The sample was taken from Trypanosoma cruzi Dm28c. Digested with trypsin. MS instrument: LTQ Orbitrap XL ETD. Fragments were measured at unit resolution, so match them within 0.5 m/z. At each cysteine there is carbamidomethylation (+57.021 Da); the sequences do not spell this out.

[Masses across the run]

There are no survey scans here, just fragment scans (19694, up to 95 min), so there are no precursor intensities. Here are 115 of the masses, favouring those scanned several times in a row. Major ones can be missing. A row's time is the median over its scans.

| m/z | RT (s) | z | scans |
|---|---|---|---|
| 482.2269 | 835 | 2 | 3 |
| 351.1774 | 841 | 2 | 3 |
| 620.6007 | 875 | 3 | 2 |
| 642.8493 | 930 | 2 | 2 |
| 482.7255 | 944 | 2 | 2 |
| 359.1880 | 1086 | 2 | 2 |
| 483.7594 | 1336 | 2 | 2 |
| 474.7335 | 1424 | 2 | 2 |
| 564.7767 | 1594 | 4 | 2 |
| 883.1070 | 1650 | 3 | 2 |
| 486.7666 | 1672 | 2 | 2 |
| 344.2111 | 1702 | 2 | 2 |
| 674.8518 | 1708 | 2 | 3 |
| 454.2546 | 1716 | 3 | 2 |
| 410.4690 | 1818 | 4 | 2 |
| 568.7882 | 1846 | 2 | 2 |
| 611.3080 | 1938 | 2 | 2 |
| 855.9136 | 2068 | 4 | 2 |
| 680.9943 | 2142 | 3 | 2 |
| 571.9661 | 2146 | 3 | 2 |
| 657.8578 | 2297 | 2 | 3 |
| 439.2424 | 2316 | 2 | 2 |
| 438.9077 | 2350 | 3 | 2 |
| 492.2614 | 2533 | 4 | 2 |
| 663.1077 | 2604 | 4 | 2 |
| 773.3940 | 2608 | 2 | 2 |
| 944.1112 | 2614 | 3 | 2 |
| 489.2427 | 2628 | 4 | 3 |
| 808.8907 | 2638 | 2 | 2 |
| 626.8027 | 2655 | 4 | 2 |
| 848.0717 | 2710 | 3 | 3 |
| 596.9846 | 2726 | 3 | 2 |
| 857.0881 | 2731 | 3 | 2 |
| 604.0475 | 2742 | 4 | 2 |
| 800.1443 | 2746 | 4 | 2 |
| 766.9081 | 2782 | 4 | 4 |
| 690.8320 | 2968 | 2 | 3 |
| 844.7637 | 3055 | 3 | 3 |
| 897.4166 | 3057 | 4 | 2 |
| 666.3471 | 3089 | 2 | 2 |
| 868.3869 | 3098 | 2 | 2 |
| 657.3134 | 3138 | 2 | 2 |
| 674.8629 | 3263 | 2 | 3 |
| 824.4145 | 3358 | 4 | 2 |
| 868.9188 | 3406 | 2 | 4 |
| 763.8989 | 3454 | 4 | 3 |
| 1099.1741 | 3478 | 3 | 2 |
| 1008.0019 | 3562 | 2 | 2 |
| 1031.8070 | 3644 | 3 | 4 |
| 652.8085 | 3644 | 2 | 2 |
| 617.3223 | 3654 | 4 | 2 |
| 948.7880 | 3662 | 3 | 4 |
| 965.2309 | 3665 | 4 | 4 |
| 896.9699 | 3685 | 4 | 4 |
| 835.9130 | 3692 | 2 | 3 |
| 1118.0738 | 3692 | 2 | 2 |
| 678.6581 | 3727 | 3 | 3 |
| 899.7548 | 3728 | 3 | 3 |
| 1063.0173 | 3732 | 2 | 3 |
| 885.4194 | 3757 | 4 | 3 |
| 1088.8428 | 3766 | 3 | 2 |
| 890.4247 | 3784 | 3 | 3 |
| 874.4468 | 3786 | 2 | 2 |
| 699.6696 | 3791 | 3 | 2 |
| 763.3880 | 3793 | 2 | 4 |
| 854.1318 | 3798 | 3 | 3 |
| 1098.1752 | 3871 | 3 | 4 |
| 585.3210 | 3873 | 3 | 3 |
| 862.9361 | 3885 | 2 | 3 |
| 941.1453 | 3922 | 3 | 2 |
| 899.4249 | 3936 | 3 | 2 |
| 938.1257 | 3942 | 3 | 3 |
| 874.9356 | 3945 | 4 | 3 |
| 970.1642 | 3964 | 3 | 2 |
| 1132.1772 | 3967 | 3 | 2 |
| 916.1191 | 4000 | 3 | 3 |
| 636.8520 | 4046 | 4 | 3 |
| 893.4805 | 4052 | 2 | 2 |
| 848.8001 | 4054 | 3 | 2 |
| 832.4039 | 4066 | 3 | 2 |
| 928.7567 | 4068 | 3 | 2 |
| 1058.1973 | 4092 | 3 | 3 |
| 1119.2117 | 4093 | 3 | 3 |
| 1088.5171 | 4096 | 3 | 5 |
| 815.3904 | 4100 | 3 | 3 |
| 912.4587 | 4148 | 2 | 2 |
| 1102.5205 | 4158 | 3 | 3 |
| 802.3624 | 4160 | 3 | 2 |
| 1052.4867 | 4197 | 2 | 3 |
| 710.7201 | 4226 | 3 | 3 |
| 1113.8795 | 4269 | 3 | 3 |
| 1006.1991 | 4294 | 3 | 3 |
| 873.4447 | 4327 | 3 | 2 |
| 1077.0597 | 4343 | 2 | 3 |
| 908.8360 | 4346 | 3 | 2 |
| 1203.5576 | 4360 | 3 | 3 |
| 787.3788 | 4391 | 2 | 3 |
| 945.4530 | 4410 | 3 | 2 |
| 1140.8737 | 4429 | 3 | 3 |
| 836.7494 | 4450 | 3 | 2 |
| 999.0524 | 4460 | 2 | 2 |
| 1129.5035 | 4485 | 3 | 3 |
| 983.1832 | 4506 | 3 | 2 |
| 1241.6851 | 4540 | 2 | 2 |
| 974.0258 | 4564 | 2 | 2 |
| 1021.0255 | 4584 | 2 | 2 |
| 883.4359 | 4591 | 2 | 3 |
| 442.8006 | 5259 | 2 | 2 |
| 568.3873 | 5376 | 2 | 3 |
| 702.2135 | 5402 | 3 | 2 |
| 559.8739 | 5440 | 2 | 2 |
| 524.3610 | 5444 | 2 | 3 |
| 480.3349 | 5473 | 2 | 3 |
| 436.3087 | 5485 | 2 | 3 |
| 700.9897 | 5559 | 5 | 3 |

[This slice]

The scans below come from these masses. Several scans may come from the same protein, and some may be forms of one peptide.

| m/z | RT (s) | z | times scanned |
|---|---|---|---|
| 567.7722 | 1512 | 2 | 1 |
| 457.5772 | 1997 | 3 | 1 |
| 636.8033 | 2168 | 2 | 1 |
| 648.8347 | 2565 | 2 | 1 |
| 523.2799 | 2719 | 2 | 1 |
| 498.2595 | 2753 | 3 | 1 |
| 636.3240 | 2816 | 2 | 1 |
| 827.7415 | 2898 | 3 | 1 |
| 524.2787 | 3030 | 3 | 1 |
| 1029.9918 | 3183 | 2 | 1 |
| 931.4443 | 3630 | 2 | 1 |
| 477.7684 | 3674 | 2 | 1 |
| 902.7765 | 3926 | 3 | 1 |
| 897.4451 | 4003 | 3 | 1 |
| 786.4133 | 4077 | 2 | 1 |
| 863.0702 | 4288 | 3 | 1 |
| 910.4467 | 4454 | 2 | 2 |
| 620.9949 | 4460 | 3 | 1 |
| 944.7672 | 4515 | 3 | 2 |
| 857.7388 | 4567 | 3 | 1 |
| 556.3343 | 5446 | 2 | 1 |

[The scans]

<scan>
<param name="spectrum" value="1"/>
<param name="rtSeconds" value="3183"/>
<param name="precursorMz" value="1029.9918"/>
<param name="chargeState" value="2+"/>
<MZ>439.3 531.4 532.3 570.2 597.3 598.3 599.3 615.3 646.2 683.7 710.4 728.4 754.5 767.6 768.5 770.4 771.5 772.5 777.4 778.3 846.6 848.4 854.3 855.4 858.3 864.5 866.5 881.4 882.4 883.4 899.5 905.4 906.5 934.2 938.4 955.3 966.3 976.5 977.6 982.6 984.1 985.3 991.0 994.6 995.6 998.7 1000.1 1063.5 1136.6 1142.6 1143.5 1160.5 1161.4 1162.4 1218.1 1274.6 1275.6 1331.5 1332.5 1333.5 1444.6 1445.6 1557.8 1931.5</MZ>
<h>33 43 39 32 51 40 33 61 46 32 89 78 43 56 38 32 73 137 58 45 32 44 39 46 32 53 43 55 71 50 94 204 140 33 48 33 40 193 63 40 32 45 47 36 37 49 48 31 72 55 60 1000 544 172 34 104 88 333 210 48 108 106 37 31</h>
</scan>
Rank 1: AAEETILGNPSAGAMDDLQR [99%]
Marked peaks:
- y4, 531.4
- b6-H2O, 597.3
- b6, 615.3
- y5, 646.2
- b7-H2O, 710.4
- b7, 728.4
- y6, 777.4
- y7, 848.4
- b9-H2O, 881.4
- b9-NH3, 882.4
- b9-NH3 isotope, 883.4
- b9, 899.5
- y8, 905.4
- y8 isotope, 906.5
- y9, 976.5
- y9 isotope, 977.6
- y19++, 994.6
- y10, 1063.5
- b12-H2O, 1136.6
- y11-H2O, 1142.6
- y11-NH3, 1143.5
- y11, 1160.5
- y11 isotope, 1161.4
- y12, 1274.6
- y12 isotope, 1275.6
- y13, 1331.5
- y13 isotope, 1332.5
- y14, 1444.6
- y14 isotope, 1445.6
- y15, 1557.8

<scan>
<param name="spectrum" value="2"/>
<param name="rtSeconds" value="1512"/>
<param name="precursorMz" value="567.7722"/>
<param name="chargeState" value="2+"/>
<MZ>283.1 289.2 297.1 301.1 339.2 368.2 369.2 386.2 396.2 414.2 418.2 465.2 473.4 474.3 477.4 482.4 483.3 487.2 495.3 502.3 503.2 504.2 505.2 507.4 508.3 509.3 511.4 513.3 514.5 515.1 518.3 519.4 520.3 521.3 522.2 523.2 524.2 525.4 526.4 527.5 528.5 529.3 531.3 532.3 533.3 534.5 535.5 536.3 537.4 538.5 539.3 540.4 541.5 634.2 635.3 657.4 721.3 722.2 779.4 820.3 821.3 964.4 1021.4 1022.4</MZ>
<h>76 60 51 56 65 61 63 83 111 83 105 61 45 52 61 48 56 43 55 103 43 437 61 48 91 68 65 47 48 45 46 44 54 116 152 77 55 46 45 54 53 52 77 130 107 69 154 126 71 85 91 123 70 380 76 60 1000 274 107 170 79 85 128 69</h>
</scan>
Rank 1: IGGSVSSEENR [99%]
Marked peaks:
- y2, 289.2
- b4-H2O, 297.1
- a5, 386.2
- b5-H2O, 396.2
- b5, 414.2
- y3, 418.2
- y10-H2O++, 502.3
- y5, 634.2
- y5 isotope, 635.3
- y6, 721.3
- y6 isotope, 722.2
- y7, 820.3
- y7 isotope, 821.3
- y9, 964.4
- y10, 1021.4
- y10 isotope, 1022.4

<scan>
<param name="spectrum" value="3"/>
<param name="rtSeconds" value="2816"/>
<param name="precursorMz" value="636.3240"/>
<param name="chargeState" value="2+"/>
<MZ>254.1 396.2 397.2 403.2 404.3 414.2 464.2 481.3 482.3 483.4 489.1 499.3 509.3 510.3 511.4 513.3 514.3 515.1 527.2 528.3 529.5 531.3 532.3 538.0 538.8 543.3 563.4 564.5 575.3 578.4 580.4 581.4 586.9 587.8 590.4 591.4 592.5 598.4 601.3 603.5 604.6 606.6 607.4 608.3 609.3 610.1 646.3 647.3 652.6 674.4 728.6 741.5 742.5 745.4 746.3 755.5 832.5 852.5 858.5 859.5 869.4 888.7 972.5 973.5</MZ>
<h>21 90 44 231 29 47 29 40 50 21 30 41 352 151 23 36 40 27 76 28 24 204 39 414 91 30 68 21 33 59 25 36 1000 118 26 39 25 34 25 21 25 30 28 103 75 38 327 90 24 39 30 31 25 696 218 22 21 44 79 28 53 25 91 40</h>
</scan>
Rank 1: EGINIVDQPMR [99%]
Marked peaks:
- b4-H2O, 396.2
- y3, 403.2
- y3 isotope, 404.3
- b4, 414.2
- a5, 499.3
- b5-H2O, 509.3
- y4-H2O, 513.3
- y4-NH3, 514.3
- b5, 527.2
- b5 isotope, 528.3
- y4, 531.3
- y4 isotope, 532.3
- a6, 598.4
- b6-H2O, 608.3
- y5, 646.3
- y5 isotope, 647.3
- b7, 741.5
- y6, 745.4
- y6 isotope, 746.3
- b8-NH3, 852.5
- y7, 858.5
- y7 isotope, 859.5
- b8, 869.4
- y8, 972.5
- y8 isotope, 973.5

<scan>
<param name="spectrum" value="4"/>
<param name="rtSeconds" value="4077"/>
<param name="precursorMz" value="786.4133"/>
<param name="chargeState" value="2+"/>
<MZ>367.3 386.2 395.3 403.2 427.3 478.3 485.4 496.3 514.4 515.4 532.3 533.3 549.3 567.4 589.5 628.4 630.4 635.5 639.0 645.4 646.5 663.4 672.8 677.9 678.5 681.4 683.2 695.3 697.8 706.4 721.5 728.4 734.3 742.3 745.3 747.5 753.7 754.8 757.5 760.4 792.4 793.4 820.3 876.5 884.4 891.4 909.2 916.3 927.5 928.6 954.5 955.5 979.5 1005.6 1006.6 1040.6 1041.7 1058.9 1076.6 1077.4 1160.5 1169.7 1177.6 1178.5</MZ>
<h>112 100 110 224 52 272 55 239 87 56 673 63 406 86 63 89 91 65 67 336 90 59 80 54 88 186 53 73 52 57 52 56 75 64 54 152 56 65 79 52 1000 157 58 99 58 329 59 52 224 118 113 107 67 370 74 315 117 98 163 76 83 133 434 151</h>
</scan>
Rank 1: (-17.03)-QALVTANVFIENNR [99%]
Marked peaks:
- a4, 367.3
- y3-NH3, 386.2
- b4, 395.3
- y3, 403.2
- b5-H2O, 478.3
- b5, 496.3
- y4, 532.3
- y4 isotope, 533.3
- b6-H2O, 549.3
- b6, 567.4
- y10++, 589.5
- y11++, 639.0
- y5, 645.4
- y5 isotope, 646.5
- b7-H2O, 663.4
- b7, 681.4
- y6, 792.4
- y6 isotope, 793.4
- y7, 891.4
- b9, 927.5
- b9 isotope, 928.6
- y8, 1005.6
- y8 isotope, 1006.6
- b10, 1040.6
- b10 isotope, 1041.7
- y9, 1076.6
- b11, 1169.7
- y10, 1177.6
- y10 isotope, 1178.5

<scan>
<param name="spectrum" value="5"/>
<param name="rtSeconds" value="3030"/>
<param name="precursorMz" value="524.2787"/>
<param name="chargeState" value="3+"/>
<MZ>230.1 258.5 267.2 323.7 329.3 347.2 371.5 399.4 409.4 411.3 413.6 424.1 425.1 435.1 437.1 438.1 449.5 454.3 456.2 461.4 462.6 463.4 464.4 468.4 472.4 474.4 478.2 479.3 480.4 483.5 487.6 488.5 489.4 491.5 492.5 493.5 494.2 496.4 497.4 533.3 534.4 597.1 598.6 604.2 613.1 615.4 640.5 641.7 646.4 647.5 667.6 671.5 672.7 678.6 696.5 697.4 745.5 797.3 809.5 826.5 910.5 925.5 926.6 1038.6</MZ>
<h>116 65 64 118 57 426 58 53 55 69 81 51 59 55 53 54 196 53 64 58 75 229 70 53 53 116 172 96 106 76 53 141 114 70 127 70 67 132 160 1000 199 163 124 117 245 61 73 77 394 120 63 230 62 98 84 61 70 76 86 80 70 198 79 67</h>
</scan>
Rank 1: TKPEALGEVIWGDR [99%]
Marked peaks:
- b2, 230.1
- y4++, 267.2
- y5++, 323.7
- y3, 347.2
- b8++, 413.6
- b4, 456.2
- b9++, 463.4
- y4, 533.3
- y4 isotope, 534.4
- b11++, 613.1
- b6, 640.5
- y5, 646.4
- y5 isotope, 647.5
- y12++, 671.5
- y6, 745.5
- b8, 826.5
- b9, 925.5
- b9 isotope, 926.6
- b10, 1038.6

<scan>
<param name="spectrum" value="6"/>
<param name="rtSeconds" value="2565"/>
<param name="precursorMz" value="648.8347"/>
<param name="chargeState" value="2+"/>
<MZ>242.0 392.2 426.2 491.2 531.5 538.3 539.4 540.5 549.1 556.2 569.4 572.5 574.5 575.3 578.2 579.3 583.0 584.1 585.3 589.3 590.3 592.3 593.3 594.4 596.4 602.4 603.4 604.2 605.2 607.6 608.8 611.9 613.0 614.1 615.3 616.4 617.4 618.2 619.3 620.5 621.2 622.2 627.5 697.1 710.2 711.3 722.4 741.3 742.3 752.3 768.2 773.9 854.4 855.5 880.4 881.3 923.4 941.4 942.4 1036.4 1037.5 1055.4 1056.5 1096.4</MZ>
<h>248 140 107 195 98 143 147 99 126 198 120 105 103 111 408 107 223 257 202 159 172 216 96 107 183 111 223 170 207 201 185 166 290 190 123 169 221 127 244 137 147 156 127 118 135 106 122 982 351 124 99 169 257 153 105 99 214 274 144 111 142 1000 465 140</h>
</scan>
Rank 1: IQNSLYSVNMK [99%]
Marked peaks:
- b2, 242.0
- y3, 392.2
- b4-NH3, 426.2
- y4, 491.2
- b5-H2O, 538.3
- b5, 556.2
- y5, 578.2
- y5 isotope, 579.3
- y10++, 592.3
- y6, 741.3
- y6 isotope, 742.3
- y7, 854.4
- y7 isotope, 855.5
- y8-H2O, 923.4
- y8, 941.4
- y8 isotope, 942.4
- y9-H2O, 1037.5
- y9, 1055.4
- y9 isotope, 1056.5

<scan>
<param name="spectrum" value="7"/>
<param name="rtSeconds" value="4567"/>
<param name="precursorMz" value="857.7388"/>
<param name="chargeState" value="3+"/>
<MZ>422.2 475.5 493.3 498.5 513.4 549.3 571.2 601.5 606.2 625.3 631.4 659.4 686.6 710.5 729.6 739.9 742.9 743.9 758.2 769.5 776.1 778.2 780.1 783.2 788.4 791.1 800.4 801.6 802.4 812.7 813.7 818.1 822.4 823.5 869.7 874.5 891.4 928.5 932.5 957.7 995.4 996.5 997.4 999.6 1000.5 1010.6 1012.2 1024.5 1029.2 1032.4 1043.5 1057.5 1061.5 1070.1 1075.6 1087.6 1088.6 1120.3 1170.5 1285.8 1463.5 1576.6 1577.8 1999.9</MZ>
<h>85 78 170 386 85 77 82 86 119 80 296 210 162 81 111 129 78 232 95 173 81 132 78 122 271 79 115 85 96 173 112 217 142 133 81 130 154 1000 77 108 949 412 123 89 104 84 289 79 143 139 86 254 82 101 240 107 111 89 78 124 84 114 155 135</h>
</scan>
Rank 1: GFMNVDNLPVFGDGLPEYLASCR [99%]
Marked peaks:
- y3, 422.2
- y4, 493.3
- y8++, 498.5
- b5, 549.3
- y5, 606.2
- y13++, 742.9
- y6, 769.5
- b7, 778.2
- b15-H2O++, 780.1
- b8, 891.4
- y8, 995.4
- y8 isotope, 996.5
- y18++, 1012.2
- y19++, 1061.5
- b20++, 1075.6
- b10, 1087.6
- b14, 1463.5
- b15, 1576.6

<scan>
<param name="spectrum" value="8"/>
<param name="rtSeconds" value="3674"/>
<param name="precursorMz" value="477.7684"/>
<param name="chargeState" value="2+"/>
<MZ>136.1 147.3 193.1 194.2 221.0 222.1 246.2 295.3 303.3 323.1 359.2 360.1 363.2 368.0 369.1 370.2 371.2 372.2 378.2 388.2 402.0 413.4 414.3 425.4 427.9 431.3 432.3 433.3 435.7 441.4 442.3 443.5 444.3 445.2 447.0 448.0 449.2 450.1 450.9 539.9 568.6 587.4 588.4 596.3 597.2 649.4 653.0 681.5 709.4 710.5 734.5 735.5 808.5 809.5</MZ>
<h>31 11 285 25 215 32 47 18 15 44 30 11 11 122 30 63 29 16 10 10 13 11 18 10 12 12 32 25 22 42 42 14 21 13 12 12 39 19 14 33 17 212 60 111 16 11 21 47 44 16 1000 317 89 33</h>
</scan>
Rank 1: GYFDLLVK [95%]
Marked peaks:
- Imm-Y, 136.1
- a2, 193.1
- b2, 221.0
- y2, 246.2
- y3, 359.2
- y6++, 368.0
- y5, 587.4
- y5 isotope, 588.4
- b5, 596.3
- b5 isotope, 597.2
- a6, 681.5
- b6, 709.4
- b6 isotope, 710.5
- y6, 734.5
- y6 isotope, 735.5
- b7, 808.5
- b7 isotope, 809.5

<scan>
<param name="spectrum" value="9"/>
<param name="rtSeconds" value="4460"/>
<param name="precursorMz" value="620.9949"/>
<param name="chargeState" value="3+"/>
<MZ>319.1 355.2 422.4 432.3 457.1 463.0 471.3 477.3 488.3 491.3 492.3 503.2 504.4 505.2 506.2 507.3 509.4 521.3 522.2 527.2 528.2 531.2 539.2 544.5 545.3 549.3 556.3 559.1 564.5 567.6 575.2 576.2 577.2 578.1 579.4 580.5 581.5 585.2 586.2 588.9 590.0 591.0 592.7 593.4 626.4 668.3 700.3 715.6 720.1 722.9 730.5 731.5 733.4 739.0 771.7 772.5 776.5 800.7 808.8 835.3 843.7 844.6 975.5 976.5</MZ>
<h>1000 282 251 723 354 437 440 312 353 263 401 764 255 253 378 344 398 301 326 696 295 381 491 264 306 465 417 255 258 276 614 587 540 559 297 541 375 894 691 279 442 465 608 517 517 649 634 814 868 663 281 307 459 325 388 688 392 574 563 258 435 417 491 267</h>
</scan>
Rank 1: SSAPAIVFIDEIDAIGSR [99%]
Marked peaks:
- y3, 319.1
- y4, 432.3
- y9++, 488.3
- y5, 503.2
- y5 isotope, 504.4
- b6, 527.2
- b6 isotope, 528.2
- b7, 626.4
- y12++, 668.3
- b14++, 715.6
- y7, 731.5
- y9, 975.5
- y9 isotope, 976.5

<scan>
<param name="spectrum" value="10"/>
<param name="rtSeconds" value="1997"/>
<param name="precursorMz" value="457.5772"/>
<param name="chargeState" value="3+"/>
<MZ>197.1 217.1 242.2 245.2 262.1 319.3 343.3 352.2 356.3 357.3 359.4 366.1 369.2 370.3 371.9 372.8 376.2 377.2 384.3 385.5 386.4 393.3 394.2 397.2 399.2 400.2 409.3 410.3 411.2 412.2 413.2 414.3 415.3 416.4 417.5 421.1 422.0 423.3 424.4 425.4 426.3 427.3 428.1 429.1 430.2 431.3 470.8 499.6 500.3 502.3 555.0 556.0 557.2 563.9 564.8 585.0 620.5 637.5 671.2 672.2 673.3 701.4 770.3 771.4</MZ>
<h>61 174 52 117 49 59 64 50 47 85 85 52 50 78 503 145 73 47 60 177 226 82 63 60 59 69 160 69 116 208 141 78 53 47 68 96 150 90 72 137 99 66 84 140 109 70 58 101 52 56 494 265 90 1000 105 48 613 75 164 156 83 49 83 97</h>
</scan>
Rank 1: MLQETMPKPAPK [99%]
Marked peaks:
- a2, 217.1
- b2, 245.2
- y6++, 319.3
- y4, 412.2
- y9++, 499.6
- b4, 502.3
- y10++, 563.9
- y11++, 620.5
- y6, 637.5

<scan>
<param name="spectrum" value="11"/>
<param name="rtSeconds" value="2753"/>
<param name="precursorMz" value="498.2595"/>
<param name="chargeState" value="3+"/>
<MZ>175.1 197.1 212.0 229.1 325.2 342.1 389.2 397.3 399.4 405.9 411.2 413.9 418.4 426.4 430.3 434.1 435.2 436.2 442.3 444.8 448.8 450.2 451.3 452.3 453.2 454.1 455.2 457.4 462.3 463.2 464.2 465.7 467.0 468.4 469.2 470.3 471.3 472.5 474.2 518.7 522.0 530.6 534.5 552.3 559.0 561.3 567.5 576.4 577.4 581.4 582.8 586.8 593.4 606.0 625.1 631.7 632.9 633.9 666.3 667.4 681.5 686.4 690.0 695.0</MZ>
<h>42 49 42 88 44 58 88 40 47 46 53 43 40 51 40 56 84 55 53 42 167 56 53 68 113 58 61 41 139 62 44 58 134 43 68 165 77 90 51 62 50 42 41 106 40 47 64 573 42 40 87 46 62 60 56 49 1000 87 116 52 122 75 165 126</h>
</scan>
Rank 1: NNIDKLENYIEK [99%]
Marked peaks:
- b2, 229.1
- b3, 342.1
- y3, 389.2
- b8-H2O++, 462.3
- y4, 552.3
- y9++, 576.4
- y10++, 632.9
- y5, 666.3
- y5 isotope, 667.4
- y11++, 690.0

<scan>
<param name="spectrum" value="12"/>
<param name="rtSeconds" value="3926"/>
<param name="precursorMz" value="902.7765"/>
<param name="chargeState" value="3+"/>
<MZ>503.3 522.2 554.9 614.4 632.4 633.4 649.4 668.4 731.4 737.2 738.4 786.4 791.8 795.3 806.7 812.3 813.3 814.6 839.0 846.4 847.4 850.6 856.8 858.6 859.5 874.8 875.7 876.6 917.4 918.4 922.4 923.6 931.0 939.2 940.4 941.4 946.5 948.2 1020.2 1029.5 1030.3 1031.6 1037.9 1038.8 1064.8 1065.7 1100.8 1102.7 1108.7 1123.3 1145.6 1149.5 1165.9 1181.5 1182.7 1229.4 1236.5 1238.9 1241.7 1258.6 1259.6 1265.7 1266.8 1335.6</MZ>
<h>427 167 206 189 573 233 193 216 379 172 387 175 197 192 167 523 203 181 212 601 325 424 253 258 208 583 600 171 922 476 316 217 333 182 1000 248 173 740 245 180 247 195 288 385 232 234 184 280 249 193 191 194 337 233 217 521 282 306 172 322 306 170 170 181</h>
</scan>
Rank 1: AM(+15.99)SSGQAYQPAGAVLNNLADVEGTLGR [99%]
Marked peaks:
- y5, 503.3
- y6, 632.4
- y6 isotope, 633.4
- b7, 649.4
- b14++, 668.4
- y7, 731.4
- b8-NH3, 795.3
- b8, 812.3
- b8 isotope, 813.3
- b17++, 839.0
- y8, 846.4
- y8 isotope, 847.4
- y9, 917.4
- y9 isotope, 918.4
- b19++, 931.0
- b9, 940.4
- b9 isotope, 941.4
- y19++, 948.2
- b22++, 1102.7
- b24++, 1181.5
- b13, 1236.5
- y12, 1258.6
- y12 isotope, 1259.6
- b26++, 1266.8
- b14, 1335.6

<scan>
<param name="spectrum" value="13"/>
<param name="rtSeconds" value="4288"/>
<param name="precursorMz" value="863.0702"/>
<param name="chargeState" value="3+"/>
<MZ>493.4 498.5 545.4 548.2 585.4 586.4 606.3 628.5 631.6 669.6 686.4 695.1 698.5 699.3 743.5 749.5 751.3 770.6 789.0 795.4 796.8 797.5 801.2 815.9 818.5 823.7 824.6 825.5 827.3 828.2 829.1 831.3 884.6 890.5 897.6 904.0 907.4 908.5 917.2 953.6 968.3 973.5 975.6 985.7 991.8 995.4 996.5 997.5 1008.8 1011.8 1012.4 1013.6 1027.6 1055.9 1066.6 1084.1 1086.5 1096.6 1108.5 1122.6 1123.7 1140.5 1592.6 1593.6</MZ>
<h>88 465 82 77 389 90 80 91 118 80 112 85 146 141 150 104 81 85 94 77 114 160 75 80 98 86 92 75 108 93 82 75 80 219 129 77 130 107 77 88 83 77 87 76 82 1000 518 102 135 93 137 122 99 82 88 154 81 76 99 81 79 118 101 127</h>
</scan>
Compared with scan 7, the neutral mass is about 15.99 Da heavier. Shared peaks include scan 7's y4, y5, y8, y8++ and y18++. Shifted by that mass: that scan's b8 to 907.4, b15 to 1592.6.
Rank 1: GFM(+15.99)NVDNLPVFGDGLPEYLASCR [90%]
Marked peaks:
- y4, 493.4
- y8++, 498.5
- b5-NH3, 548.2
- y5, 606.3
- y12++, 669.6
- y6-H2O, 751.3
- b15++, 796.8
- y16++, 897.6
- b8, 907.4
- b18++, 991.8
- y8, 995.4
- y8 isotope, 996.5
- y18++, 1012.4
- b10-NH3, 1086.5
- y9, 1108.5
- b15, 1592.6

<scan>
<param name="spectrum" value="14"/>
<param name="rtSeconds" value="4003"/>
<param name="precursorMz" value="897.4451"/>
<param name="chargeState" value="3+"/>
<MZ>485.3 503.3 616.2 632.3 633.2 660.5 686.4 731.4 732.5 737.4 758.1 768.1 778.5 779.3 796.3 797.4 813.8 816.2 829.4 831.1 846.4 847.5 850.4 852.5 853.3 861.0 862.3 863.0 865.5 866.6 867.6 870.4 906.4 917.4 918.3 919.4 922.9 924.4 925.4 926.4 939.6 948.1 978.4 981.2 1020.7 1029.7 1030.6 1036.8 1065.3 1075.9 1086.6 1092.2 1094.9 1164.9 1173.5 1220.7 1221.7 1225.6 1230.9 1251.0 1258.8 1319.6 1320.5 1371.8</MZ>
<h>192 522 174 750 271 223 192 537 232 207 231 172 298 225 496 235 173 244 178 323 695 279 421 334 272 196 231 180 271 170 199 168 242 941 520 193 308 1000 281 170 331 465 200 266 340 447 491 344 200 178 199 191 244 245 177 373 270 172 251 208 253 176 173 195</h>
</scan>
Against scan 12, this peptide measures about 15.99 Da lighter. The peaks in common include scan 12's y5, y6, y7, y8, y9 and y19++. Moved by the same mass, divided by the ion's charge: scan 12's b8 to 796.3, b9 to 924.4, b14 to 1319.6, b14++ to 660.5, b17++ to 831.1.
Rank 1: AMSSGQAYQPAGAVLNNLADVEGTLGR [99%]
Marked peaks:
- y5-H2O, 485.3
- y5, 503.3
- b7-NH3, 616.2
- y6, 632.3
- b14++, 660.5
- y13++, 686.4
- y7, 731.4
- y7 isotope, 732.5
- b8, 796.3
- b8 isotope, 797.4
- y8-NH3, 829.4
- b17++, 831.1
- y8, 846.4
- y8 isotope, 847.5
- b9-H2O, 906.4
- y9, 917.4
- y9 isotope, 918.3
- b19++, 922.9
- b9, 924.4
- b9 isotope, 925.4
- y19++, 948.1
- y20++, 1029.7
- y10, 1030.6
- y21++, 1065.3
- b24++, 1173.5
- b14, 1319.6
- b14 isotope, 1320.5
- y13, 1371.8

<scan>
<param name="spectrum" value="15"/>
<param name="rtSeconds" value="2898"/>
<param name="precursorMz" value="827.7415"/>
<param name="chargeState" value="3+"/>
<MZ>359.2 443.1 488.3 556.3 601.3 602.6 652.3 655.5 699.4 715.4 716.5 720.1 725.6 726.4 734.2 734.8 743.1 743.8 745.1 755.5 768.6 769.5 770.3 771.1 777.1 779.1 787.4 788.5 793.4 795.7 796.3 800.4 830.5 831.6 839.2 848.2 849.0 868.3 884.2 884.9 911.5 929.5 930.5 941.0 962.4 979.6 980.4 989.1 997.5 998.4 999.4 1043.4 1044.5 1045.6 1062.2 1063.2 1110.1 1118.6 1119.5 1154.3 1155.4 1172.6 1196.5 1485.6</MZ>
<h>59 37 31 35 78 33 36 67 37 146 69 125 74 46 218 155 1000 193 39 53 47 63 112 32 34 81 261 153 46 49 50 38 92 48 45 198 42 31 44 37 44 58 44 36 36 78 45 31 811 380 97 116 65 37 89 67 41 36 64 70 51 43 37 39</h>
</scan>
Rank 1: KVDEEGEPLPTNENVDNLELAR [99%]
Marked peaks:
- y3, 359.2
- y4, 488.3
- b12++, 655.5
- y6, 715.4
- y6 isotope, 716.5
- b13++, 720.1
- y13-H2O++, 734.2
- y13++, 743.1
- b7-NH3, 770.3
- b7, 787.4
- b7 isotope, 788.5
- y7, 830.5
- y7 isotope, 831.6
- y15++, 848.2
- b16++, 884.2
- y8-H2O, 911.5
- y8, 929.5
- y8 isotope, 930.5
- b9-H2O, 979.6
- b9 or b18++, 997.5
- y9, 1043.4
- y9 isotope, 1044.5
- b19++, 1062.2
- b21++, 1154.3
- y10, 1172.6

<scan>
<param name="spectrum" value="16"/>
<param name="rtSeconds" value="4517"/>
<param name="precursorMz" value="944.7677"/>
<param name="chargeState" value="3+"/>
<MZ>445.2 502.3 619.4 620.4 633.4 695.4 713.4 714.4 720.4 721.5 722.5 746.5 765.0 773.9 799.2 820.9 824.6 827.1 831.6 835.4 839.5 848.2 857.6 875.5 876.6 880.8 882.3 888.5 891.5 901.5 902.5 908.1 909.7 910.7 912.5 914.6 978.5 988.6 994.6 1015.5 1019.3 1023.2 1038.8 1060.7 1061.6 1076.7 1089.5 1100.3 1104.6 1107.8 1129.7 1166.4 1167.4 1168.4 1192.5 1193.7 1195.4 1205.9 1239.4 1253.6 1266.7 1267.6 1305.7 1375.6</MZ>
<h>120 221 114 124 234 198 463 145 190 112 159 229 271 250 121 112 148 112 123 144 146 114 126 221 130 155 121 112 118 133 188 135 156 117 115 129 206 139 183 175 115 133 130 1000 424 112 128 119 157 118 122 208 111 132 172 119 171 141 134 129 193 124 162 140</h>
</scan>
Rank 1: AVAGEADVPFFSCSGSDFIELMGGSGPK [90%]
Marked peaks:
- y5, 445.2
- y6, 502.3
- y7, 633.4
- b8, 713.4
- b8 isotope, 714.4
- y8, 746.5
- y9, 875.5
- y9 isotope, 876.6
- y10, 988.6
- y20++, 1060.7
- b11, 1104.6
- b25++, 1266.7

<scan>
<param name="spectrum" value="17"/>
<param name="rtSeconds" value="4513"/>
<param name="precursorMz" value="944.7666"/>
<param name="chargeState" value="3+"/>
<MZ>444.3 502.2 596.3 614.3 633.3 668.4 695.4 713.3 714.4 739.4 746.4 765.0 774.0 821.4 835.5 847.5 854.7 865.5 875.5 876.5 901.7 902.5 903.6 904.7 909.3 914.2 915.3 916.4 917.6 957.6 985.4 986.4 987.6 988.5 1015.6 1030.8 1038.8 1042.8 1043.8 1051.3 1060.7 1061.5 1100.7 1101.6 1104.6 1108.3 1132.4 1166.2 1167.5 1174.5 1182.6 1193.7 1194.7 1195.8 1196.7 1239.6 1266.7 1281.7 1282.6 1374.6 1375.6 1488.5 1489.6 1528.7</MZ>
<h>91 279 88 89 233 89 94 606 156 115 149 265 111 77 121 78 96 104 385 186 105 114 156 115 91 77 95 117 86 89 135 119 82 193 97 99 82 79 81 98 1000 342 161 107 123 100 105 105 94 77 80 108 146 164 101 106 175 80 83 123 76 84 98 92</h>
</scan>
Same precursor as scan 16 and at about the same time. The peaks in common include scan 16's b11, b25++, y6, y7, y8, y9, y10 and y20++.
Rank 1: AVAGEADVPFFSCSGSDFIELMGGSGPK [90%]
Marked peaks:
- y6, 502.2
- b7-H2O or b12++, 596.3
- b7, 614.3
- y7, 633.3
- b8-H2O, 695.4
- b8, 713.3
- b8 isotope, 714.4
- b15-H2O++, 739.4
- y8, 746.4
- y16++, 821.4
- y9, 875.5
- y9 isotope, 876.5
- y10, 988.5
- y20++, 1060.7
- b21++, 1100.7
- b11, 1104.6
- b22++, 1166.2
- b12-NH3, 1174.5
- b25++, 1266.7

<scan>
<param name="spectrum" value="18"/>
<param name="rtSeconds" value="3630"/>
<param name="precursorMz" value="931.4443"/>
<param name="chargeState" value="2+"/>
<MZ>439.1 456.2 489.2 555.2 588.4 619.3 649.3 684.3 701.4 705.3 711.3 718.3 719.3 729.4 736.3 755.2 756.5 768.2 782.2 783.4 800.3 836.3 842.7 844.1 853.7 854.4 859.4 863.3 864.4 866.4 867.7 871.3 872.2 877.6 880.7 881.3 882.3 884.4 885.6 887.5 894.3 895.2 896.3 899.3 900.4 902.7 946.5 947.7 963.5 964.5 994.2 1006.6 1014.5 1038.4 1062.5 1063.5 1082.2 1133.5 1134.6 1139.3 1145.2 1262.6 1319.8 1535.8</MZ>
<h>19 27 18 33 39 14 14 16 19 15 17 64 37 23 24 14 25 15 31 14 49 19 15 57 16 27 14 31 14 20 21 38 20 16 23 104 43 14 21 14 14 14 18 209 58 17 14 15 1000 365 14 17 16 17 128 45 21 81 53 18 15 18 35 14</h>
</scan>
Rank 1: YYSEGEAVPFMVNSLR [99%]
Marked peaks:
- y5, 588.4
- y6, 719.3
- b6, 729.4
- b7-H2O, 782.2
- b7-H2O isotope, 783.4
- b7, 800.3
- a8, 871.3
- b8-H2O, 881.3
- b8-H2O isotope, 882.3
- b8, 899.3
- b8 isotope, 900.4
- y8, 963.5
- y8 isotope, 964.5
- y9, 1062.5
- y9 isotope, 1063.5
- y10, 1133.5
- y10 isotope, 1134.6
- y12, 1319.8

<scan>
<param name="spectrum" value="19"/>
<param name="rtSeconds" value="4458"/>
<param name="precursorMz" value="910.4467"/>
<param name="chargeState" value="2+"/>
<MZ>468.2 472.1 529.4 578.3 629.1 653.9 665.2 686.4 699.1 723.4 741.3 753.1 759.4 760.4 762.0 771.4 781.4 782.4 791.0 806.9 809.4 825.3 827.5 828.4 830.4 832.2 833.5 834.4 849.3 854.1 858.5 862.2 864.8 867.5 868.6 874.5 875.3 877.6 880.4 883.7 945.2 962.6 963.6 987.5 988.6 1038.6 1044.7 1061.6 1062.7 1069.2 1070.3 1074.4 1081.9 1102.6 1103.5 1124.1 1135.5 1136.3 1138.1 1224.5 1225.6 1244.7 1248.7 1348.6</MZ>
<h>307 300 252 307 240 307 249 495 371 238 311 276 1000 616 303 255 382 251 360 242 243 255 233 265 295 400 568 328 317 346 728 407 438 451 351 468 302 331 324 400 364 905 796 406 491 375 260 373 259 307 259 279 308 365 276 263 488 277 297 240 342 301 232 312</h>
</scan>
Rank 1: (-17.03)-QEVQQYVEFLTNPNK [99%]
Marked peaks:
- b4, 468.2
- b5-H2O, 578.3
- y6, 686.4
- b6, 759.4
- b6 isotope, 760.4
- a7, 830.4
- y7, 833.5
- y7 isotope, 834.4
- b7, 858.5
- y8, 962.6
- b8, 987.5
- y9, 1061.6
- y9 isotope, 1062.7
- b11, 1348.6

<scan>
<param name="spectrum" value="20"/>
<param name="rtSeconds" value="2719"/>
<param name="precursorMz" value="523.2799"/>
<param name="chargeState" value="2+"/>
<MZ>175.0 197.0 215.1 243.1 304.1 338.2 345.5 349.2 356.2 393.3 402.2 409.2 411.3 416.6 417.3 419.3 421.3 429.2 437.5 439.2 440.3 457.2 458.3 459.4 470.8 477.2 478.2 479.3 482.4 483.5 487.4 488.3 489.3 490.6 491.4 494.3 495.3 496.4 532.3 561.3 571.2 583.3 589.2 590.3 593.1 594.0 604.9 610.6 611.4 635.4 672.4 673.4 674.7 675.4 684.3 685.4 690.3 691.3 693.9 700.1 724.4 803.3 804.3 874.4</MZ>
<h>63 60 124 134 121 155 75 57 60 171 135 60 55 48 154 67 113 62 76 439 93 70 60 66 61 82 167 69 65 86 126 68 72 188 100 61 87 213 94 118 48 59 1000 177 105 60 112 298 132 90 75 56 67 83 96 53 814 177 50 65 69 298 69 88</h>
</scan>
Rank 1: ELLTGDLER [99%]
Marked peaks:
- y1, 175.0
- a2, 215.1
- b2, 243.1
- y2, 304.1
- b3-H2O, 338.2
- b3, 356.2
- y7++, 402.2
- y3, 417.3
- a4, 429.2
- b4-H2O, 439.2
- b4-H2O isotope, 440.3
- b4, 457.2
- y4, 532.3
- y5-H2O, 571.2
- y5, 589.2
- y5 isotope, 590.3
- y6-H2O, 672.4
- y6, 690.3
- y6 isotope, 691.3
- b7-H2O, 724.4
- y7, 803.3
- y7 isotope, 804.3

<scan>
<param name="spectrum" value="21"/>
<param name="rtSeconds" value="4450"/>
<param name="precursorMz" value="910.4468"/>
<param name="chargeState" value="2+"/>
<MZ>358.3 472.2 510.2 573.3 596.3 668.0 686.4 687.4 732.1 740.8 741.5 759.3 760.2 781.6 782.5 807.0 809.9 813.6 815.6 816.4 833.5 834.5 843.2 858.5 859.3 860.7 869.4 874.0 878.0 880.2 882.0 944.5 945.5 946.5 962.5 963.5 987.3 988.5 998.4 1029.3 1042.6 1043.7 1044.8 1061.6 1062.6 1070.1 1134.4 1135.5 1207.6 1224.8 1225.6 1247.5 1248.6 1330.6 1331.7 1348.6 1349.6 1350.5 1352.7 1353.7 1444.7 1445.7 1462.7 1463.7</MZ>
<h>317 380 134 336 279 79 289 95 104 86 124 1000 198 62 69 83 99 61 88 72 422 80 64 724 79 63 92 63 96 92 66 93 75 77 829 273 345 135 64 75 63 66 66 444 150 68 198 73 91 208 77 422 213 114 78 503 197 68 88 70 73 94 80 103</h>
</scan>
The same precursor as scan 19 and at about the same time. The peaks in common include that scan's b6, b7, b8, b11, y6, y7, y8 and y9.
Rank 1: (-17.03)-QEVQQYVEFLTNPNK [99%]
Marked peaks:
- y3, 358.3
- y4, 472.2
- y5, 573.3
- b5, 596.3
- y11-H2O++, 668.0
- y6, 686.4
- y6 isotope, 687.4
- y12++, 740.8
- b6, 759.3
- b6 isotope, 760.2
- y7, 833.5
- y7 isotope, 834.5
- b7, 858.5
- b7 isotope, 859.3
- y8-H2O, 944.5
- y8, 962.5
- y8 isotope, 963.5
- b8, 987.3
- b8 isotope, 988.5
- y9-H2O, 1043.7
- y9, 1061.6
- y9 isotope, 1062.6
- b9, 1134.4
- b9 isotope, 1135.5
- y10-NH3, 1207.6
- y10, 1224.8
- y10 isotope, 1225.6
- b10, 1247.5
- b10 isotope, 1248.6
- b11-H2O, 1330.6
- b11, 1348.6
- b11 isotope, 1349.6
- y11, 1352.7
- y11 isotope, 1353.7
- b12-H2O, 1444.7
- b12-NH3, 1445.7
- b12, 1462.7
- y12-NH3, 1463.7

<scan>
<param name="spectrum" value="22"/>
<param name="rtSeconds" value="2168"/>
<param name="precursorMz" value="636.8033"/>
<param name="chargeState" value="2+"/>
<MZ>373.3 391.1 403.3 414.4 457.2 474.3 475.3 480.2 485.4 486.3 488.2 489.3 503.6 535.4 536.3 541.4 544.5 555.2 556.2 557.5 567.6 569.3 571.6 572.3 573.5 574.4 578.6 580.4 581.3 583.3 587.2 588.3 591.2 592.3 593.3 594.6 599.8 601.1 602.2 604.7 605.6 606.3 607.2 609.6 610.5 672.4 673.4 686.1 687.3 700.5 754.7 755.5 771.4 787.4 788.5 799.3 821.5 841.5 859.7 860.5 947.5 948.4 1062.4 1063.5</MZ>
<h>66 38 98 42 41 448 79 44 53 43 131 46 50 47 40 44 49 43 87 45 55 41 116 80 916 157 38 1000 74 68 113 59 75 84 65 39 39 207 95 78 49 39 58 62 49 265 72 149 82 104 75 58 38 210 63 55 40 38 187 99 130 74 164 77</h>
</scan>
Rank 1: LPDCDVVANNR [99%]
Marked peaks:
- y3, 403.3
- y4-NH3, 457.2
- y4, 474.3
- y4 isotope, 475.3
- y5-NH3, 556.2
- y5, 573.5
- y5 isotope, 574.4
- y10++, 580.4
- b5-H2O, 583.3
- b5, 601.1
- b5 isotope, 602.2
- y6, 672.4
- y6 isotope, 673.4
- b6, 700.5
- y7, 787.4
- y7 isotope, 788.5
- b7, 799.3
- y8, 947.5
- y8 isotope, 948.4
- y9, 1062.4
- y9 isotope, 1063.5

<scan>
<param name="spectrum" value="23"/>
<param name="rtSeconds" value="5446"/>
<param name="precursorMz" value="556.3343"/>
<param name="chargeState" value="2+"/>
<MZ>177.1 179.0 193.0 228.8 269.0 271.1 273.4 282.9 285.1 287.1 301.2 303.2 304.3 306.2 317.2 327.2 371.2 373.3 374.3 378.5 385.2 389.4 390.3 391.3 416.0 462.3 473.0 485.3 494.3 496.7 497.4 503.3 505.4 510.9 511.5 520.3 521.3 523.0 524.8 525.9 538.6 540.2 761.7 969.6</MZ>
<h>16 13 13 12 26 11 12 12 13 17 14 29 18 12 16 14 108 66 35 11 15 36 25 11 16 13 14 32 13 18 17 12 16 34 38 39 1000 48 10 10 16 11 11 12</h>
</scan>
Rank 1: none found

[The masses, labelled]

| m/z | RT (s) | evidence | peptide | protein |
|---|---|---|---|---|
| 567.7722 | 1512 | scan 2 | IGGSVSSEENR | AAA+ ATPase domain-containing protein (A0A2V2VYV6) |
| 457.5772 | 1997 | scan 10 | MLQETMPKPAPK | NADH-cytochrome b5 reductase (V5B8B1) |
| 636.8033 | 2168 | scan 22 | LPDCDVVANNR | Transmembrane 9 superfamily member (V5D9U0) |
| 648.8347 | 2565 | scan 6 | IQNSLYSVNMK | Transmembrane 9 superfamily member (V5D9U0) |
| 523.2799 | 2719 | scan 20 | ELLTGDLER | AAA+ ATPase domain-containing protein (A0A2V2VYV6) |
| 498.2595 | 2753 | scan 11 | NNIDKLENYIEK | Transmembrane 9 superfamily member (V5D9U0) |
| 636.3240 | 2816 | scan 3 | EGINIVDQPMR | NADH-cytochrome b5 reductase (V5B8B1) |
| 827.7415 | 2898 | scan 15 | KVDEEGEPLPTNENVDNLELAR | AAA+ ATPase domain-containing protein (A0A2V2VYV6) |
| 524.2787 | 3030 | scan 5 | TKPEALGEVIWGDR | Transmembrane 9 superfamily member (V5D9U0) |
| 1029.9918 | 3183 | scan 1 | AAEETILGNPSAGAMDDLQR | AAA+ ATPase domain-containing protein (A0A2V2VYV6) |
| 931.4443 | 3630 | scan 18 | YYSEGEAVPFMVNSLR | Transmembrane 9 superfamily member (V5D9U0) |
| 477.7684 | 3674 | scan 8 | GYFDLLVK | NADH-cytochrome b5 reductase (V5B8B1) |
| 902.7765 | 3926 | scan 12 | AM(+15.99)SSGQAYQPAGAVLNNLADVEGTLGR | NADH-cytochrome b5 reductase (V5B8B1) |
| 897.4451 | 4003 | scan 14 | AMSSGQAYQPAGAVLNNLADVEGTLGR | NADH-cytochrome b5 reductase (V5B8B1) |
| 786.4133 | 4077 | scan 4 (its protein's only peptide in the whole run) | (-17.03)-QALVTANVFIENNR | Uncharacterized protein (A0A2V2XGK5) (rests on one peptide) |
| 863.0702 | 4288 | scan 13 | GFM(+15.99)NVDNLPVFGDGLPEYLASCR | Transmembrane 9 superfamily member (V5D9U0) |
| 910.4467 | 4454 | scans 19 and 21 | (-17.03)-QEVQQYVEFLTNPNK | AAA+ ATPase domain-containing protein (A0A2V2VYV6) |
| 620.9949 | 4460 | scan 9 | SSAPAIVFIDEIDAIGSR | AAA+ ATPase domain-containing protein (A0A2V2VYV6) |
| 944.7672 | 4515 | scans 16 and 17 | AVAGEADVPFFSCSGSDFIELMGGSGPK | AAA+ ATPase domain-containing protein (A0A2V2VYV6) |
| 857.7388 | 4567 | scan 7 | GFMNVDNLPVFGDGLPEYLASCR | Transmembrane 9 superfamily member (V5D9U0) |
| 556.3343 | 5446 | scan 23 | no label | - |

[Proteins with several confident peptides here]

- Scans 1, 2, 9, 15, 16, 17, 19, 20 and 21: 7 peptides of AAA+ ATPase domain-containing protein (C4B63_4g177, A0A2V2VYV6). These scans cover residues 97-111, 139-166, 177-194, 198-208, 283-304, 430-449 and 532-540 of its 564 residues.
- Scans 3, 8, 10, 12 and 14: 4 peptides of NADH-cytochrome b5 reductase (TCDM_10092, V5B8B1). These scans cover residues 82-92, 104-111, 235-246 and 271-297 of its 308 residues.
- Scans 5, 6, 7, 11, 13, 18 and 22: 6 peptides of Transmembrane 9 superfamily member (TCDM_07779, V5D9U0). These scans cover residues 36-51, 74-98, 106-116, 120-131 and 135-157 of its 647 residues.